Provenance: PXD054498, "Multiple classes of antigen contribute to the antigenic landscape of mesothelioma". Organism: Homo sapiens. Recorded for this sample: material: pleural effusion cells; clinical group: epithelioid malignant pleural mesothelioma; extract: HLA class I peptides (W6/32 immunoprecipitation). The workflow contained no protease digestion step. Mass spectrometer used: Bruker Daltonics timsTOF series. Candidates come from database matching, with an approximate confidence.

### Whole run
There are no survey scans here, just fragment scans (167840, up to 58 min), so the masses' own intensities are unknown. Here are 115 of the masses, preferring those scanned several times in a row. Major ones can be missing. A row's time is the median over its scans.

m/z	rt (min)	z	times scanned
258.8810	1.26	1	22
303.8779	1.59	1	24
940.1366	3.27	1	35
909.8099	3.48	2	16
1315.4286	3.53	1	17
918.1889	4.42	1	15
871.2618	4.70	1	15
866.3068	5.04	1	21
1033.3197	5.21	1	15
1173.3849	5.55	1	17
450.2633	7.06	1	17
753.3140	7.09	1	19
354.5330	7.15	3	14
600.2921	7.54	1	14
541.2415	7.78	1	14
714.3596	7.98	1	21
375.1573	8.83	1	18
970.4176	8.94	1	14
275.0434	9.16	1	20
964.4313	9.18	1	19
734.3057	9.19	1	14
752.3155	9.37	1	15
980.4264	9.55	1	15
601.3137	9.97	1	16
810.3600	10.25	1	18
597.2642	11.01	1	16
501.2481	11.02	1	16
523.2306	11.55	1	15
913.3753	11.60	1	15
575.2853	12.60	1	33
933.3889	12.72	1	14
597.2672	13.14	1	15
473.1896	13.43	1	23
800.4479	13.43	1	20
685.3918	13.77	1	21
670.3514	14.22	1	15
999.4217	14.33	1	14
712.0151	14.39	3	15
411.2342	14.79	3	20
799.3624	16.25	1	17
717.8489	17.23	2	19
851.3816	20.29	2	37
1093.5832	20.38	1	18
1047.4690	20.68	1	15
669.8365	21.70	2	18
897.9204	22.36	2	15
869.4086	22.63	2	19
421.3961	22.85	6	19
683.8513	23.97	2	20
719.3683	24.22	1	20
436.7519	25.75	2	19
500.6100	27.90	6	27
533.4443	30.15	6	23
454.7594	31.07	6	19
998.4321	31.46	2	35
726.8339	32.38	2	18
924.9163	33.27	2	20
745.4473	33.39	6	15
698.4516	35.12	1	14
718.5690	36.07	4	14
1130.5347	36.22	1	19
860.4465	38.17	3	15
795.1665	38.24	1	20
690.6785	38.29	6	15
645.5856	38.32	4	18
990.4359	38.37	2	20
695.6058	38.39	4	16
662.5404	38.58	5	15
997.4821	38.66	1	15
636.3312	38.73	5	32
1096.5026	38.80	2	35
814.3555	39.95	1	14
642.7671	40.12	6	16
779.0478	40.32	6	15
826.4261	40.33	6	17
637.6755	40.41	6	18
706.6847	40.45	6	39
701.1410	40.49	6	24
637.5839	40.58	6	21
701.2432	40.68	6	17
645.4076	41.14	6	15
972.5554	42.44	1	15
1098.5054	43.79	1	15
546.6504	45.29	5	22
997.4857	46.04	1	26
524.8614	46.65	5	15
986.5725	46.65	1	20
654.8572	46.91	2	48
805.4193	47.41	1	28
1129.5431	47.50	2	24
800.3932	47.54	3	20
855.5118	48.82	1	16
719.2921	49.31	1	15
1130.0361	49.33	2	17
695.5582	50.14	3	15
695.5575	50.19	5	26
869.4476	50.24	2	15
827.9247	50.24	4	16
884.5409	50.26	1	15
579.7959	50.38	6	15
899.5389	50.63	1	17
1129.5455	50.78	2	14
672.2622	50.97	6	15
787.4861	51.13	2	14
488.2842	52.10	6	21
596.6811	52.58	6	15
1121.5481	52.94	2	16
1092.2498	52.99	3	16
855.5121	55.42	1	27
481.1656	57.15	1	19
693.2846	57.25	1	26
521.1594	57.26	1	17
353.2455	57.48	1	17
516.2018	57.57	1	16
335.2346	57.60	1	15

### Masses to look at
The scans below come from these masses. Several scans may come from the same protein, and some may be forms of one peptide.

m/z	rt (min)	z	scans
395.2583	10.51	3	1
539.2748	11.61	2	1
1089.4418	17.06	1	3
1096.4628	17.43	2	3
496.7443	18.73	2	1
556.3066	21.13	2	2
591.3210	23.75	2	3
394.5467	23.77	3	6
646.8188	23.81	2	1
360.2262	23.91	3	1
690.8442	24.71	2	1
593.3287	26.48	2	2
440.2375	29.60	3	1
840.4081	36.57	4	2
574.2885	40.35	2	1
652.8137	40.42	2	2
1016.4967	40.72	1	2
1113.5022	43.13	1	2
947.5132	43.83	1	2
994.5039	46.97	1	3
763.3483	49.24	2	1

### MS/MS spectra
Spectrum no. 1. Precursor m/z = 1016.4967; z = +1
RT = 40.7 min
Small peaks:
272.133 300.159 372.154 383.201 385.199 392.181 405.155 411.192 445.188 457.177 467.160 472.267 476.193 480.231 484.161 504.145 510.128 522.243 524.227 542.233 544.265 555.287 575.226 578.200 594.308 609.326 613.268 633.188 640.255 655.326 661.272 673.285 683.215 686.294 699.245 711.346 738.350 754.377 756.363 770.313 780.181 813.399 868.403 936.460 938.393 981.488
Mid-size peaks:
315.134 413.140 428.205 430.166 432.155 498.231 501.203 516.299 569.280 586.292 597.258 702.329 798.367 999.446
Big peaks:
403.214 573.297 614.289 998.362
What it could be:
* WQDALPSSL (high, 99%)
Protein: tRNA (32-2'-O)-methyltransferase regulator THADA (THADA, Q6YHU6)
Matched peaks: 315.134 (b2); 385.199 (y4-H2O); 403.214 (y4); 428.205 (QDAL internal); 430.166 (b3); 501.203 (b4); 516.299 (y5); 586.292 (a5); 597.258 (b5-NH3); 614.289 (b5); 711.346 (b6); 798.367 (b7); 813.399 (y8-NH3); 999.446 (parent-NH3)

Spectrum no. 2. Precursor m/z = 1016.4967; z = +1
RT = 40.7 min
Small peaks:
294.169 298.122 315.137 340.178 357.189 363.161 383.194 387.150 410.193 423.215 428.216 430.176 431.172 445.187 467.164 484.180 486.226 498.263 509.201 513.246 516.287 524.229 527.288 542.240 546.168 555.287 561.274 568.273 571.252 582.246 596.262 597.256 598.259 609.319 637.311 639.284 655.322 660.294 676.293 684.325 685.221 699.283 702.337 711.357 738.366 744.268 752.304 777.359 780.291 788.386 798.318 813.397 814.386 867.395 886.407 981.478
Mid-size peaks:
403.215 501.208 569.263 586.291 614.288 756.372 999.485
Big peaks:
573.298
Same precursor as scan 1 and at about the same time. The peaks in common include that scan's b2, b3, b4, b5, b6, y4 and y5.
What it could be:
* WQDALPSSL (high, 99%)
Protein: tRNA (32-2'-O)-methyltransferase regulator THADA (THADA, Q6YHU6)
Matched peaks: 315.137 (b2); 403.215 (y4); 428.216 (QDAL internal); 430.176 (b3); 431.172 (b3 isotope); 484.180 (b4-NH3); 501.208 (b4); 516.287 (y5); 586.291 (a5); 596.262 (b5-H2O); 597.256 (b5-NH3); 614.288 (b5); 684.325 (y7-H2O); 702.337 (y7); 711.357 (b6); 813.397 (y8-NH3); 867.395 (b8-H2O); 999.485 (parent-NH3)

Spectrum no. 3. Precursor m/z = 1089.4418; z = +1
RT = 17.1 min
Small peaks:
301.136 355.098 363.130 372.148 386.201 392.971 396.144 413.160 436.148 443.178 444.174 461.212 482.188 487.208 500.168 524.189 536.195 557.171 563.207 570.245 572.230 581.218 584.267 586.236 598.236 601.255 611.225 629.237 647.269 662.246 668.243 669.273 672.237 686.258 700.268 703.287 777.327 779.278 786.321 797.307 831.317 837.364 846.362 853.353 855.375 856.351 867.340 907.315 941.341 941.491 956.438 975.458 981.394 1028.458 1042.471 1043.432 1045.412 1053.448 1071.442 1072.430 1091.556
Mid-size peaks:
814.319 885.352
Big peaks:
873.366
What it could be:
* SEPEGEGQAW (high, 99%)
Protein: PH and SEC7 domain-containing protein 4 (PSD4, Q8NDX1)
Matched peaks: 372.148 (GEGQ internal); 413.160 (EPEG internal); 443.178 (b4); 444.174 (b4 isotope); 461.212 (y4); 482.188 (b5-H2O); 598.236 (PEGEGQ internal); 611.225 (b6-H2O); 629.237 (b6); 647.269 (y6); 668.243 (b7-H2O); 686.258 (b7); 786.321 (a8); 814.319 (b8); 856.351 (y8-NH3); 867.340 (b9-H2O); 873.366 (y8); 885.352 (b9); 1071.442 (parent-H2O); 1072.430 (parent-H2O isotope)

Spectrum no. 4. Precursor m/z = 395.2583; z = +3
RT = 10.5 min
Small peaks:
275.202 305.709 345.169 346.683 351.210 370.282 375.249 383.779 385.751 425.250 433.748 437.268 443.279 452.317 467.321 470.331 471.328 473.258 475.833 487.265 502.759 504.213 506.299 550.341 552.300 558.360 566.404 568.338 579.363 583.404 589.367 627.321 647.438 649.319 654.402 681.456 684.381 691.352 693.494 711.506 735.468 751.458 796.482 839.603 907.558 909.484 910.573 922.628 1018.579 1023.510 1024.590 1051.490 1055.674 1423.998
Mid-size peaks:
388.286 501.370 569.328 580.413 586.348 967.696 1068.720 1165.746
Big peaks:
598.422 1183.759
What it could be:
* DTKKLPIIKK (high, 99%)
Protein: Oxysterol-binding protein-related protein 9 (OSBPL9, Q96SU4)
Matched peaks: 275.202 (y2); 345.169 (b3); 370.282 (y3-H2O); 388.286 (y3); 452.317 (KLPI internal); 467.321 (KKLP internal); 471.328 (TKKL internal); 473.258 (b4); 475.833 (y8-NH3^2); 501.370 (y4); 558.360 (a5); 568.338 (b5-H2O); 569.328 (b5-NH3); 586.348 (b5); 598.422 (y5); 711.506 (y6); 796.482 (b7); 839.603 (y7); 967.696 (y8); 1068.720 (y9); 1183.759 (parent)

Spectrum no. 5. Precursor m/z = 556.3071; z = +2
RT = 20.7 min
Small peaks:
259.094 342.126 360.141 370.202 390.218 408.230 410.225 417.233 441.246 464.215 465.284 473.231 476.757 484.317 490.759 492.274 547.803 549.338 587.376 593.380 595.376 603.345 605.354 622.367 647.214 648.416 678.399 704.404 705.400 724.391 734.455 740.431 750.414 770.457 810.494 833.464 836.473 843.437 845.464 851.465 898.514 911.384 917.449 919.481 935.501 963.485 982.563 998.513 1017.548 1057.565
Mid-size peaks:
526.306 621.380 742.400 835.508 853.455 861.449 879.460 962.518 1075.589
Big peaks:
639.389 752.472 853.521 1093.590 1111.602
What it could be:
* EETILRHTL (high, 99%)
Protein: Oxysterol-binding protein-related protein 9 (OSBPL9, Q96SU4)
Matched peaks: 259.094 (b2); 342.126 (b3-H2O); 360.141 (b3); 370.202 (y3); 484.317 (TILR internal); 490.759 (b8^2); 526.306 (y4); 621.380 (y5-H2O); 622.367 (y5-NH3); 639.389 (y5); 724.391 (b6-H2O); 734.455 (y6-H2O); 742.400 (b6); 752.472 (y6); 835.508 (y7-H2O); 851.465 (a7); 853.521 (y7); 861.449 (b7-H2O); 879.460 (b7); 963.485 (b8-NH3); 982.563 (y8); 1111.602 (parent)

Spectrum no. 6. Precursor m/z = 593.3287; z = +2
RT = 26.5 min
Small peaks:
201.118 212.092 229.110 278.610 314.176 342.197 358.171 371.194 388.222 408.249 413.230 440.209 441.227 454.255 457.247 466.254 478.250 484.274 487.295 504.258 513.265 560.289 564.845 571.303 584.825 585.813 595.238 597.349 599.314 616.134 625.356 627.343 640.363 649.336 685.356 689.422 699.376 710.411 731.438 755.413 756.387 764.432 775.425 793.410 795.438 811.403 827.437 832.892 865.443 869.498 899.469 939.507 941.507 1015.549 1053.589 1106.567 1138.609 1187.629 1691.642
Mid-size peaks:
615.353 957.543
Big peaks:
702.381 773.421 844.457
What it could be:
* DLLAASQVVNR (high, 99%)
Protein: Nuclear pore complex protein Nup93 (NUP93, Q8N1F7)
Matched peaks: 201.118 (a2); 342.197 (b3); 358.171 (AASQ internal); 371.194 (y3-NH3); 388.222 (y3); 413.230 (b4); 466.254 (b5-H2O); 484.274 (b5); 487.295 (y4); 571.303 (b6); 584.825 (parent-NH3^2); 615.353 (y5); 685.356 (y6-NH3); 702.381 (y6); 755.413 (y7-H2O); 756.387 (y7-NH3); 773.421 (y7); 827.437 (y8-NH3); 844.457 (y8); 957.543 (y9); 1053.589 (y10-NH3)

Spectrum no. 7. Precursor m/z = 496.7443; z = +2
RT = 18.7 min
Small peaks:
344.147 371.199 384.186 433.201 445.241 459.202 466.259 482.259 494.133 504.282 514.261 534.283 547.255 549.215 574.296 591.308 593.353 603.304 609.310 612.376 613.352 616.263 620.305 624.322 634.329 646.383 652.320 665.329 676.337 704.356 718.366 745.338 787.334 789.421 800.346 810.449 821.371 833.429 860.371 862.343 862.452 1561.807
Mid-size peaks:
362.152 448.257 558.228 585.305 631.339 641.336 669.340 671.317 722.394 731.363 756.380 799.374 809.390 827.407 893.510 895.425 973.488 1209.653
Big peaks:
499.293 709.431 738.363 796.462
What it could be:
* SHHPPISAF (high, 99%)
Protein: Oxysterol-binding protein-related protein 9 (OSBPL9, Q96SU4) (or a close relative)
Matched peaks: 344.147 (b3-H2O); 362.152 (b3); 459.202 (b4); 466.259 (PPISA internal); 534.283 (y5); 631.339 (y6); 641.336 (a6); 669.340 (b6); 738.363 (b7-H2O); 756.380 (b7); 809.390 (b8-H2O); 827.407 (b8)

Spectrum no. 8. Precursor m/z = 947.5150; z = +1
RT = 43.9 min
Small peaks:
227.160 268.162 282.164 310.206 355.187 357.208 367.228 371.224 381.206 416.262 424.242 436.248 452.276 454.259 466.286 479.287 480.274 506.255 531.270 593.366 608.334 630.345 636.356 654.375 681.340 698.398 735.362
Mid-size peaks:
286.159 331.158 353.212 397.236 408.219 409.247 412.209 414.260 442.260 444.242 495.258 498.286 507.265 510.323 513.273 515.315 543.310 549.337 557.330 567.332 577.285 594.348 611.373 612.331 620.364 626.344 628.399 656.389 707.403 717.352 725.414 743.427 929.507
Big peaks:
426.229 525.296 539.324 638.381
What it could be:
* LVSAATLSW (high, 99%)
Protein: Transmembrane protein 151A (TMEM151A, Q8N4L1)
Matched peaks: 331.158 (SAAT internal); 353.212 (b4-H2O); 357.208 (AATL internal); 371.224 (b4); 414.260 (a5); 424.242 (b5-H2O); 442.260 (b5); 506.255 (y4); 515.315 (a6); 525.296 (b6-H2O); 543.310 (b6); 577.285 (y5); 628.399 (a7); 638.381 (b7-H2O); 656.389 (b7); 717.352 (y7-H2O); 725.414 (b8-H2O); 735.362 (y7); 743.427 (b8); 929.507 (parent-H2O)

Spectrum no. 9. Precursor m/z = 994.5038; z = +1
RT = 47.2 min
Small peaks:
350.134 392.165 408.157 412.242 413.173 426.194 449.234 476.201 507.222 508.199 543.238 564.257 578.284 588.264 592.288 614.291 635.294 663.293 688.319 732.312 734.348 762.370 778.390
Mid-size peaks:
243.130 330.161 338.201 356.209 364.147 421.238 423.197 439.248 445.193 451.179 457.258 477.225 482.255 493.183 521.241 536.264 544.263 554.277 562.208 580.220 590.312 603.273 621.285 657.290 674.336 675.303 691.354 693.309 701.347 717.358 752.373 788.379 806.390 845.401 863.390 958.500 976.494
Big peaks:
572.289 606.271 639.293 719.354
What it could be:
* EIITDFSGI (high, 99%)
Protein: General transcription factor 3C polypeptide 3 (GTF3C3, Q9Y5Q9)
Matched peaks: 243.130 (b2); 330.161 (ITD internal); 350.134 (DFS internal); 356.209 (b3); 364.147 (TDF internal); 439.248 (b4-H2O); 451.179 (TDFS internal); 457.258 (b4); 477.225 (ITDF internal); 554.277 (b5-H2O); 572.289 (b5); 621.285 (y6-H2O); 639.293 (y6); 691.354 (a6); 701.347 (b6-H2O); 719.354 (b6); 734.348 (y7-H2O); 752.373 (y7); 778.390 (a7); 788.379 (b7-H2O); 806.390 (b7); 845.401 (b8-H2O); 863.390 (b8); 976.494 (parent-H2O)

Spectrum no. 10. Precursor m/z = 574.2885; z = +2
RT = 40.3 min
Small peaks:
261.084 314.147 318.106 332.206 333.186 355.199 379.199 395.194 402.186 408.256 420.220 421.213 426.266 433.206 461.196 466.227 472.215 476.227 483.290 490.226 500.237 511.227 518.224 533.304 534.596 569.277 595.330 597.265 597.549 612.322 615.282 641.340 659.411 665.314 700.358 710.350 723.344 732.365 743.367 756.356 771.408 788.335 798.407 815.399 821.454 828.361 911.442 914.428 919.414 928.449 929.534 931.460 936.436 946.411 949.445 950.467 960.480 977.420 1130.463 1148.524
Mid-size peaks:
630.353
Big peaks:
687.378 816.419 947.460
What it could be:
* SIMEGPLSKW (high, 99%)
Protein: Oxysterol-binding protein-related protein 9 (OSBPL9, Q96SU4)
Matched peaks: 261.084 (ME internal); 314.147 (b3-H2O); 318.106 (MEG internal); 333.186 (y2); 355.199 (GPLS internal); 420.220 (y3); 426.266 (PLSK internal); 433.206 (a4); 461.196 (b4); 490.226 (a5); 518.224 (b5); 533.304 (y4); 597.265 (b6-H2O); 615.282 (b6); 630.353 (y5); 687.378 (y6); 710.350 (b7-H2O); 798.407 (y7-H2O); 815.399 (b8); 816.419 (y7); 947.460 (y8)

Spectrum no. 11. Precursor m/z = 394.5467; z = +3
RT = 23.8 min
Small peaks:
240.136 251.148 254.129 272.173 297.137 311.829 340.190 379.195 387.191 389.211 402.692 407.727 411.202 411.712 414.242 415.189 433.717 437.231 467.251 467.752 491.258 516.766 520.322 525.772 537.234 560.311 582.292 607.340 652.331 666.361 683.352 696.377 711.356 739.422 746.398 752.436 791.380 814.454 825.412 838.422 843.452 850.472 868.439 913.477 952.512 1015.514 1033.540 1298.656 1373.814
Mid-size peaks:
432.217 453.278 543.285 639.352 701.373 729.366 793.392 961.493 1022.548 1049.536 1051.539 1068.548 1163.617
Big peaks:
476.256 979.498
What it could be:
* EREKWIHAL (high, 99%)
Protein: Oxysterol-binding protein-related protein 9 (OSBPL9, Q96SU4)
Matched peaks: 251.148 (IH internal); 340.190 (y3); 387.191 (a3); 414.242 (REK internal); 415.189 (b3); 437.231 (WIH internal); 453.278 (y4); 516.766 (b8-H2O^2); 525.772 (b8^2); 543.285 (b4); 639.352 (y5); 701.373 (a5); 711.356 (b5-H2O); 729.366 (b5); 825.412 (b6-NH3); 961.493 (b7-H2O); 979.498 (b7)

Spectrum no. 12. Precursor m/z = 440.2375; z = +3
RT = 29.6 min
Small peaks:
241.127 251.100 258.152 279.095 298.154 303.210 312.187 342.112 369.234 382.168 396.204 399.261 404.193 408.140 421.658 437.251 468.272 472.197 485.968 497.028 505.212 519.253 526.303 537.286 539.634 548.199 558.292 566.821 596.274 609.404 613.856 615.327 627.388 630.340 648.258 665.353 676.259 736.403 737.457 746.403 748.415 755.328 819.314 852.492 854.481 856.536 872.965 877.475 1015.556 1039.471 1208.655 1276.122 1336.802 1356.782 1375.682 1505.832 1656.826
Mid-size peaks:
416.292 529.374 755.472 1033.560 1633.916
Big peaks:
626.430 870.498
What it could be:
* WVYDEPLLKR (high, 99%)
Protein: Oxysterol-binding protein-related protein 9 (OSBPL9, Q96SU4)
Matched peaks: 251.100 (YD-CO internal); 279.095 (YD internal); 303.210 (y2); 369.234 (y6-H2O^2); 399.261 (y3-NH3); 408.140 (YDE internal); 416.292 (y3); 529.374 (y4); 566.821 (y9^2); 609.404 (y5-NH3); 626.430 (y5); 737.457 (y6-H2O); 755.472 (y6); 852.492 (y7-H2O); 870.498 (y7); 1015.556 (y8-H2O); 1033.560 (y8)

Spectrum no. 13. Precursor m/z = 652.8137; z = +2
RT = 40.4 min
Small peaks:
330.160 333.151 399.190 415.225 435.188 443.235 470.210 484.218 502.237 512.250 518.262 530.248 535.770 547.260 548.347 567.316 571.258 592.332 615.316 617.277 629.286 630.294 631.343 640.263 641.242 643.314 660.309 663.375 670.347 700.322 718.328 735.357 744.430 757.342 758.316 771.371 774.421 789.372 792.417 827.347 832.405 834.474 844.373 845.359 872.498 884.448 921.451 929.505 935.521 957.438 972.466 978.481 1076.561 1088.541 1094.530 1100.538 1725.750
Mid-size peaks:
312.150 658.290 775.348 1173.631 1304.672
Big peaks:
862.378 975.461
What it could be:
* DTIISGTFHQW (high, 99%)
Protein: Sigma non-opioid intracellular receptor 1 (SIGMAR1, Q99720)
Matched peaks: 312.150 (b3-H2O); 330.160 (b3); 333.151 (y2); 443.235 (b4); 470.210 (y3); 535.770 (y9-H2O^2); 617.277 (y4); 670.347 (b7-H2O); 700.322 (y5-H2O); 718.328 (y5); 757.342 (y6-H2O); 758.316 (y6-NH3); 775.348 (y6); 844.373 (y7-H2O); 845.359 (y7-NH3); 862.378 (y7); 957.438 (y8-H2O); 972.466 (b9); 975.461 (y8); 1088.541 (y9); 1100.538 (b10)

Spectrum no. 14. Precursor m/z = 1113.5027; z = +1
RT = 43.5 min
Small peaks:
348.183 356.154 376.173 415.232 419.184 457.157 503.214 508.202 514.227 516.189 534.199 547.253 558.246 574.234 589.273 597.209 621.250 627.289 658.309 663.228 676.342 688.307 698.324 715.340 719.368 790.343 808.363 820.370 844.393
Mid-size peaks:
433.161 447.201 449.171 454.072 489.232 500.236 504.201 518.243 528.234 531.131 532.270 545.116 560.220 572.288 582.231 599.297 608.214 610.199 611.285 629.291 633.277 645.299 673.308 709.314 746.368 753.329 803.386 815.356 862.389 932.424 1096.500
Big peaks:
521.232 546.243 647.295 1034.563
What it could be:
* AEAFLDVGEY (high, 99%)
Protein: General transcription factor 3C polypeptide 3 (GTF3C3, Q9Y5Q9)
Matched peaks: 419.184 (b4); 532.270 (b5); 582.231 (y5); 629.291 (b6-H2O); 647.295 (b6); 746.368 (b7); 803.386 (b8); 932.424 (b9)

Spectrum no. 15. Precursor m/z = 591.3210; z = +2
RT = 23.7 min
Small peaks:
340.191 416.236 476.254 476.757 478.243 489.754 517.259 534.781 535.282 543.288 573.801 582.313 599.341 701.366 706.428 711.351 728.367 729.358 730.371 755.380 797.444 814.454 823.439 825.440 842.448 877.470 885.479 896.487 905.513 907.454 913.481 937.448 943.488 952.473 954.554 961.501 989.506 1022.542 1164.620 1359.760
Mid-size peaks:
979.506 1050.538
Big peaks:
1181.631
Same neutral mass as scan 11, at another charge and at about the same time. Recurring here: that scan's b4, b5, b7 and y3.
What it could be:
* EREKWIHAL (high, 99%)
Protein: Oxysterol-binding protein-related protein 9 (OSBPL9, Q96SU4)
Matched peaks: 340.191 (y3); 517.259 (b8-NH3^2); 543.288 (b4); 582.313 (parent-H2O^2); 701.366 (a5); 711.351 (b5-H2O); 729.358 (b5); 730.371 (b5 isotope); 814.454 (a6); 825.440 (b6-NH3); 842.448 (b6); 896.487 (y7); 961.501 (b7-H2O); 979.506 (b7); 1022.542 (a8); 1050.538 (b8); 1181.631 (parent)

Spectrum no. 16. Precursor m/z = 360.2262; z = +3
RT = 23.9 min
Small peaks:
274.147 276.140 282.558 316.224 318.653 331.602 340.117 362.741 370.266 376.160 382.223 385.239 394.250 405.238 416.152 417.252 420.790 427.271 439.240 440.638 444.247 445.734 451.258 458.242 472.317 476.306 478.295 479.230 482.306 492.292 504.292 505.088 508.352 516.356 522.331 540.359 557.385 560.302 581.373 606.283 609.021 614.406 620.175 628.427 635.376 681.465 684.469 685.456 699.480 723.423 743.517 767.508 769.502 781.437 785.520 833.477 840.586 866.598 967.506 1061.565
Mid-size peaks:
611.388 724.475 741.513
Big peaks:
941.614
What it could be:
* HTVLALIRR (fairly high, 90%)
Protein: Transmembrane protein 151A (TMEM151A, Q8N4L1)
Matched peaks: 362.741 (y6-NH3^2); 385.239 (TVLA internal); 420.790 (y7^2); 427.271 (y3-NH3); 451.258 (b4); 504.292 (b5-H2O); 540.359 (y4-NH3); 557.385 (y4); 611.388 (y5-NH3); 628.427 (y5); 635.376 (b6); 724.475 (y6-NH3); 741.513 (y6); 840.586 (y7); 941.614 (y8)

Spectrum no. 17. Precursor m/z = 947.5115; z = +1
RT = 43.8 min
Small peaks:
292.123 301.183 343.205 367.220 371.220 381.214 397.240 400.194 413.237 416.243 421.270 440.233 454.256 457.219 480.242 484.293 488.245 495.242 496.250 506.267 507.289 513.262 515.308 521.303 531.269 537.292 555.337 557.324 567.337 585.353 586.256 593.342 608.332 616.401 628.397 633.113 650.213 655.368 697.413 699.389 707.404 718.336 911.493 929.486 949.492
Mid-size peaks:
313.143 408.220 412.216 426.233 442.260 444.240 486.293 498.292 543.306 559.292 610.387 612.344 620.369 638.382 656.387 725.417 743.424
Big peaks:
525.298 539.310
Same precursor as scan 8 and at about the same time. Shared peaks include scan 8's b4, b5, b6, b7, b8 and y4.
What it could be:
* LVSAATLSW (fairly high, 95%)
* LKAELTSW (very low, 5%)
Protein: Transmembrane protein 151A (TMEM151A, Q8N4L1)
Matched peaks, assuming the first: 292.123 (y2); 371.220 (b4); 442.260 (b5); 488.245 (y4-H2O); 506.267 (y4); 515.308 (a6); 525.298 (b6-H2O); 543.306 (b6); 559.292 (y5-H2O); 628.397 (a7); 638.382 (b7-H2O); 656.387 (b7); 725.417 (b8-H2O); 743.424 (b8); 929.486 (parent-H2O)

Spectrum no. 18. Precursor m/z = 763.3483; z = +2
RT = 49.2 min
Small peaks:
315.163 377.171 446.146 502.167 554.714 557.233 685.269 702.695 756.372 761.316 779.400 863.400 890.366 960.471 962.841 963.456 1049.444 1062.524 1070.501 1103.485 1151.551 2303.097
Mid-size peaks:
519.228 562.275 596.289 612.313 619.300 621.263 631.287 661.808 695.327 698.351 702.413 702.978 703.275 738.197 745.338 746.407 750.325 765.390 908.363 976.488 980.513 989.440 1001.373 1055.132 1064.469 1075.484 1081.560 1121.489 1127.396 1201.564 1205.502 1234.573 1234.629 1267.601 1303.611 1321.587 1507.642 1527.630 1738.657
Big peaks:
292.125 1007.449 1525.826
What it could be:
* EEDAGKMFVGGLSW (high, 99%)
Protein: Heterogeneous nuclear ribonucleoprotein A/B (HNRNPAB, Q99729)
Matched peaks: 292.125 (y2); 315.163 (GGLS internal); 502.167 (b5); 761.316 (b7); 765.390 (y7); 890.366 (b8-H2O); 908.363 (b8); 989.440 (b9-H2O); 1007.449 (b9); 1064.469 (b10); 1081.560 (y10); 1103.485 (b11-H2O); 1121.489 (b11); 1234.573 (b12); 1267.601 (y12); 1303.611 (b13-H2O); 1321.587 (b13)

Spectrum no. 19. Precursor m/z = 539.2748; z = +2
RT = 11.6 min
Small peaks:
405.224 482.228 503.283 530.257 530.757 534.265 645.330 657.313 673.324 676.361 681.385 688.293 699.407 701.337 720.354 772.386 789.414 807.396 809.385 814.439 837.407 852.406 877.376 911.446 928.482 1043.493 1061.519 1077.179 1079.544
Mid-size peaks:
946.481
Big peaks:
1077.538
What it could be:
* NRSSVEVRM (high, 98%)
Protein: Nuclear pore complex protein Nup93 (NUP93, Q8N1F7)
Matched peaks: 405.224 (y3); 530.757 (parent-NH3^2); 534.265 (y4); 645.330 (a6); 673.324 (b6); 772.386 (b7); 807.396 (y7); 928.482 (b8); 1077.538 (parent)

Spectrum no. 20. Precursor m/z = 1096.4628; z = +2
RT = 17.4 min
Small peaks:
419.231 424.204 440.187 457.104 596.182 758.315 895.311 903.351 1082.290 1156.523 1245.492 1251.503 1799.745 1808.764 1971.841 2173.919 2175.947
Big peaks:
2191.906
What it could be:
* YGYGPGYDYSQGSTNYGKSQ (fairly high, 90%)
Protein: Heterogeneous nuclear ribonucleoprotein A/B (HNRNPAB, Q99729)
Matched peaks: 419.231 (y4); 758.315 (b7); 1156.523 (y11); 1251.503 (b11); 1808.764 (y17); 1971.841 (y18); 2191.906 (parent)

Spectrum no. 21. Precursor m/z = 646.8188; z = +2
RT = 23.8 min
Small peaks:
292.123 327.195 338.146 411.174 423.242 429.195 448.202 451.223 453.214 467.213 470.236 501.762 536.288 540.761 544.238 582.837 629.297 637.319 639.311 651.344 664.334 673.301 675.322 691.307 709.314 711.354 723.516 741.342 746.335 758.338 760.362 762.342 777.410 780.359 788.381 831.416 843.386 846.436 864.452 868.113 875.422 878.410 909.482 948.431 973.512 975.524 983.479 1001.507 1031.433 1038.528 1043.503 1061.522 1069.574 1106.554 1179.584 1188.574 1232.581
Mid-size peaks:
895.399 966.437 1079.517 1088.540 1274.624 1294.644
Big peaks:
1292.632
What it could be:
* NVIAHEISHSW (high, 99%)
Protein: Leukotriene A-4 hydrolase (LTA4H, P09960)
Matched peaks: 292.123 (y2); 327.195 (b3); 338.146 (AHE internal); 411.174 (y3-H2O); 448.202 (y7^2); 451.223 (IAHE internal); 467.213 (HEIS internal); 629.297 (y5); 664.334 (b6); 758.338 (y6); 777.410 (b7); 846.436 (b8-H2O); 864.452 (b8); 895.399 (y7); 948.431 (y8-H2O); 966.437 (y8); 973.512 (a9); 1001.507 (b9); 1079.517 (y9); 1088.540 (b10); 1292.632 (parent)

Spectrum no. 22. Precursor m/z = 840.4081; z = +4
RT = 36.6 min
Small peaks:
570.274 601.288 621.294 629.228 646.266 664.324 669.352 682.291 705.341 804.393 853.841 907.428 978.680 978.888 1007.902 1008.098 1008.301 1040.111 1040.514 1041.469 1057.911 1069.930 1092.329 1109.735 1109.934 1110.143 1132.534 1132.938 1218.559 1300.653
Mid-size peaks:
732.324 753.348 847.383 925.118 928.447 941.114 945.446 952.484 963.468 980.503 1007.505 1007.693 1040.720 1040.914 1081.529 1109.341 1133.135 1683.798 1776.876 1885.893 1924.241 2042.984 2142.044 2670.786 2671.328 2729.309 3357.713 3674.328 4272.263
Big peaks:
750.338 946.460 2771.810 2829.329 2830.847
What it could be: no peptide assigned

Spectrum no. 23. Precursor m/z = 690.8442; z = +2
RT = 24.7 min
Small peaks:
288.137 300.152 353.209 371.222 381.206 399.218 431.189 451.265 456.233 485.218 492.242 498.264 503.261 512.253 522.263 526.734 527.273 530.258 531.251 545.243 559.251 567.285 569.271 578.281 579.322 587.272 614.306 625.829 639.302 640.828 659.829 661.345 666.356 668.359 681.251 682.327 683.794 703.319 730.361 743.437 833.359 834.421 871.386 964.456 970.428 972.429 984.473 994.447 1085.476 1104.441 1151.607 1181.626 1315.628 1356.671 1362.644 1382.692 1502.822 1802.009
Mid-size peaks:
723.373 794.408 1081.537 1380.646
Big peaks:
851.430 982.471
What it could be:
* EAVVMGAGSGAYLR (high, 99%)
Protein: Transmembrane protein 151A (TMEM151A, Q8N4L1)
Matched peaks: 288.137 (VMG internal); 300.152 (b3); 371.222 (a4); 381.206 (b4-H2O); 399.218 (b4); 451.265 (y3); 512.253 (b5-H2O); 530.258 (b5); 569.271 (b6-H2O); 579.322 (y5); 587.272 (b6); 666.356 (y6); 682.327 (parent-NH3^2); 723.373 (y7); 794.408 (y8); 851.430 (y9); 964.456 (y10-H2O); 982.471 (y10); 1081.537 (y11)

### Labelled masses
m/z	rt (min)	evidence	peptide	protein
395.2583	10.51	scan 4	DTKKLPIIKK	OSBPL9
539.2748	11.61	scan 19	NRSSVEVRM	NUP93
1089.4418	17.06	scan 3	SEPEGEGQAW	PSD4
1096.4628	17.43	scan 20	YGYGPGYDYSQGSTNYGKSQ	HNRNPAB
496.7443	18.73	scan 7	SHHPPISAF	OSBPL9 (or a close relative)
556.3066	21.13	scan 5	EETILRHTL	OSBPL9
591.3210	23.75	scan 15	EREKWIHAL	OSBPL9
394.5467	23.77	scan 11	EREKWIHAL	OSBPL9
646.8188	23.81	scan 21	NVIAHEISHSW	LTA4H
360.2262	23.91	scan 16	HTVLALIRR	TMEM151A
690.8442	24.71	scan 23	EAVVMGAGSGAYLR	TMEM151A
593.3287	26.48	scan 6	DLLAASQVVNR	NUP93
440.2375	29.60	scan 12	WVYDEPLLKR	OSBPL9
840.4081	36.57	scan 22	unassigned	-
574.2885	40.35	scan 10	SIMEGPLSKW	OSBPL9
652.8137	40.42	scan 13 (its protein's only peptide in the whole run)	DTIISGTFHQW	SIGMAR1 (rests on one peptide)
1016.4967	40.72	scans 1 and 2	WQDALPSSL	THADA
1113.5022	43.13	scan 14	AEAFLDVGEY	GTF3C3
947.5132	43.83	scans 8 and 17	LVSAATLSW	TMEM151A
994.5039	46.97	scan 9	EIITDFSGI	GTF3C3
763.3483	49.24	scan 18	EEDAGKMFVGGLSW	HNRNPAB

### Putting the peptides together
- Scans 4, 5, 7, 10, 11, 12 and 15: 6 peptides of Oxysterol-binding protein-related protein 9 (OSBPL9, Q96SU4). These scans cover residues 3-12, 86-103, 500-508, 643-652 and 721-730 of its 736 residues. 1 of the peptides could also come from a close relative.
- Scans 6 and 19: 2 peptides of Nuclear pore complex protein Nup93 (NUP93, Q8N1F7). These scans cover residues 244-252 and 330-340 of its 819 residues.
- Scans 8, 16, 17 and 23: 3 peptides of Transmembrane protein 151A (TMEM151A, Q8N4L1). These scans cover residues 133-141, 290-298 and 362-375 of its 468 residues.
- Scans 9 and 14: 2 peptides of General transcription factor 3C polypeptide 3 (GTF3C3, Q9Y5Q9). These scans cover residues 347-355 and 428-437 of its 886 residues.
- Scans 18 and 20: 2 peptides of Heterogeneous nuclear ribonucleoprotein A/B (HNRNPAB, Q99729). These scans cover residues 65-78 and 301-320 of its 332 residues.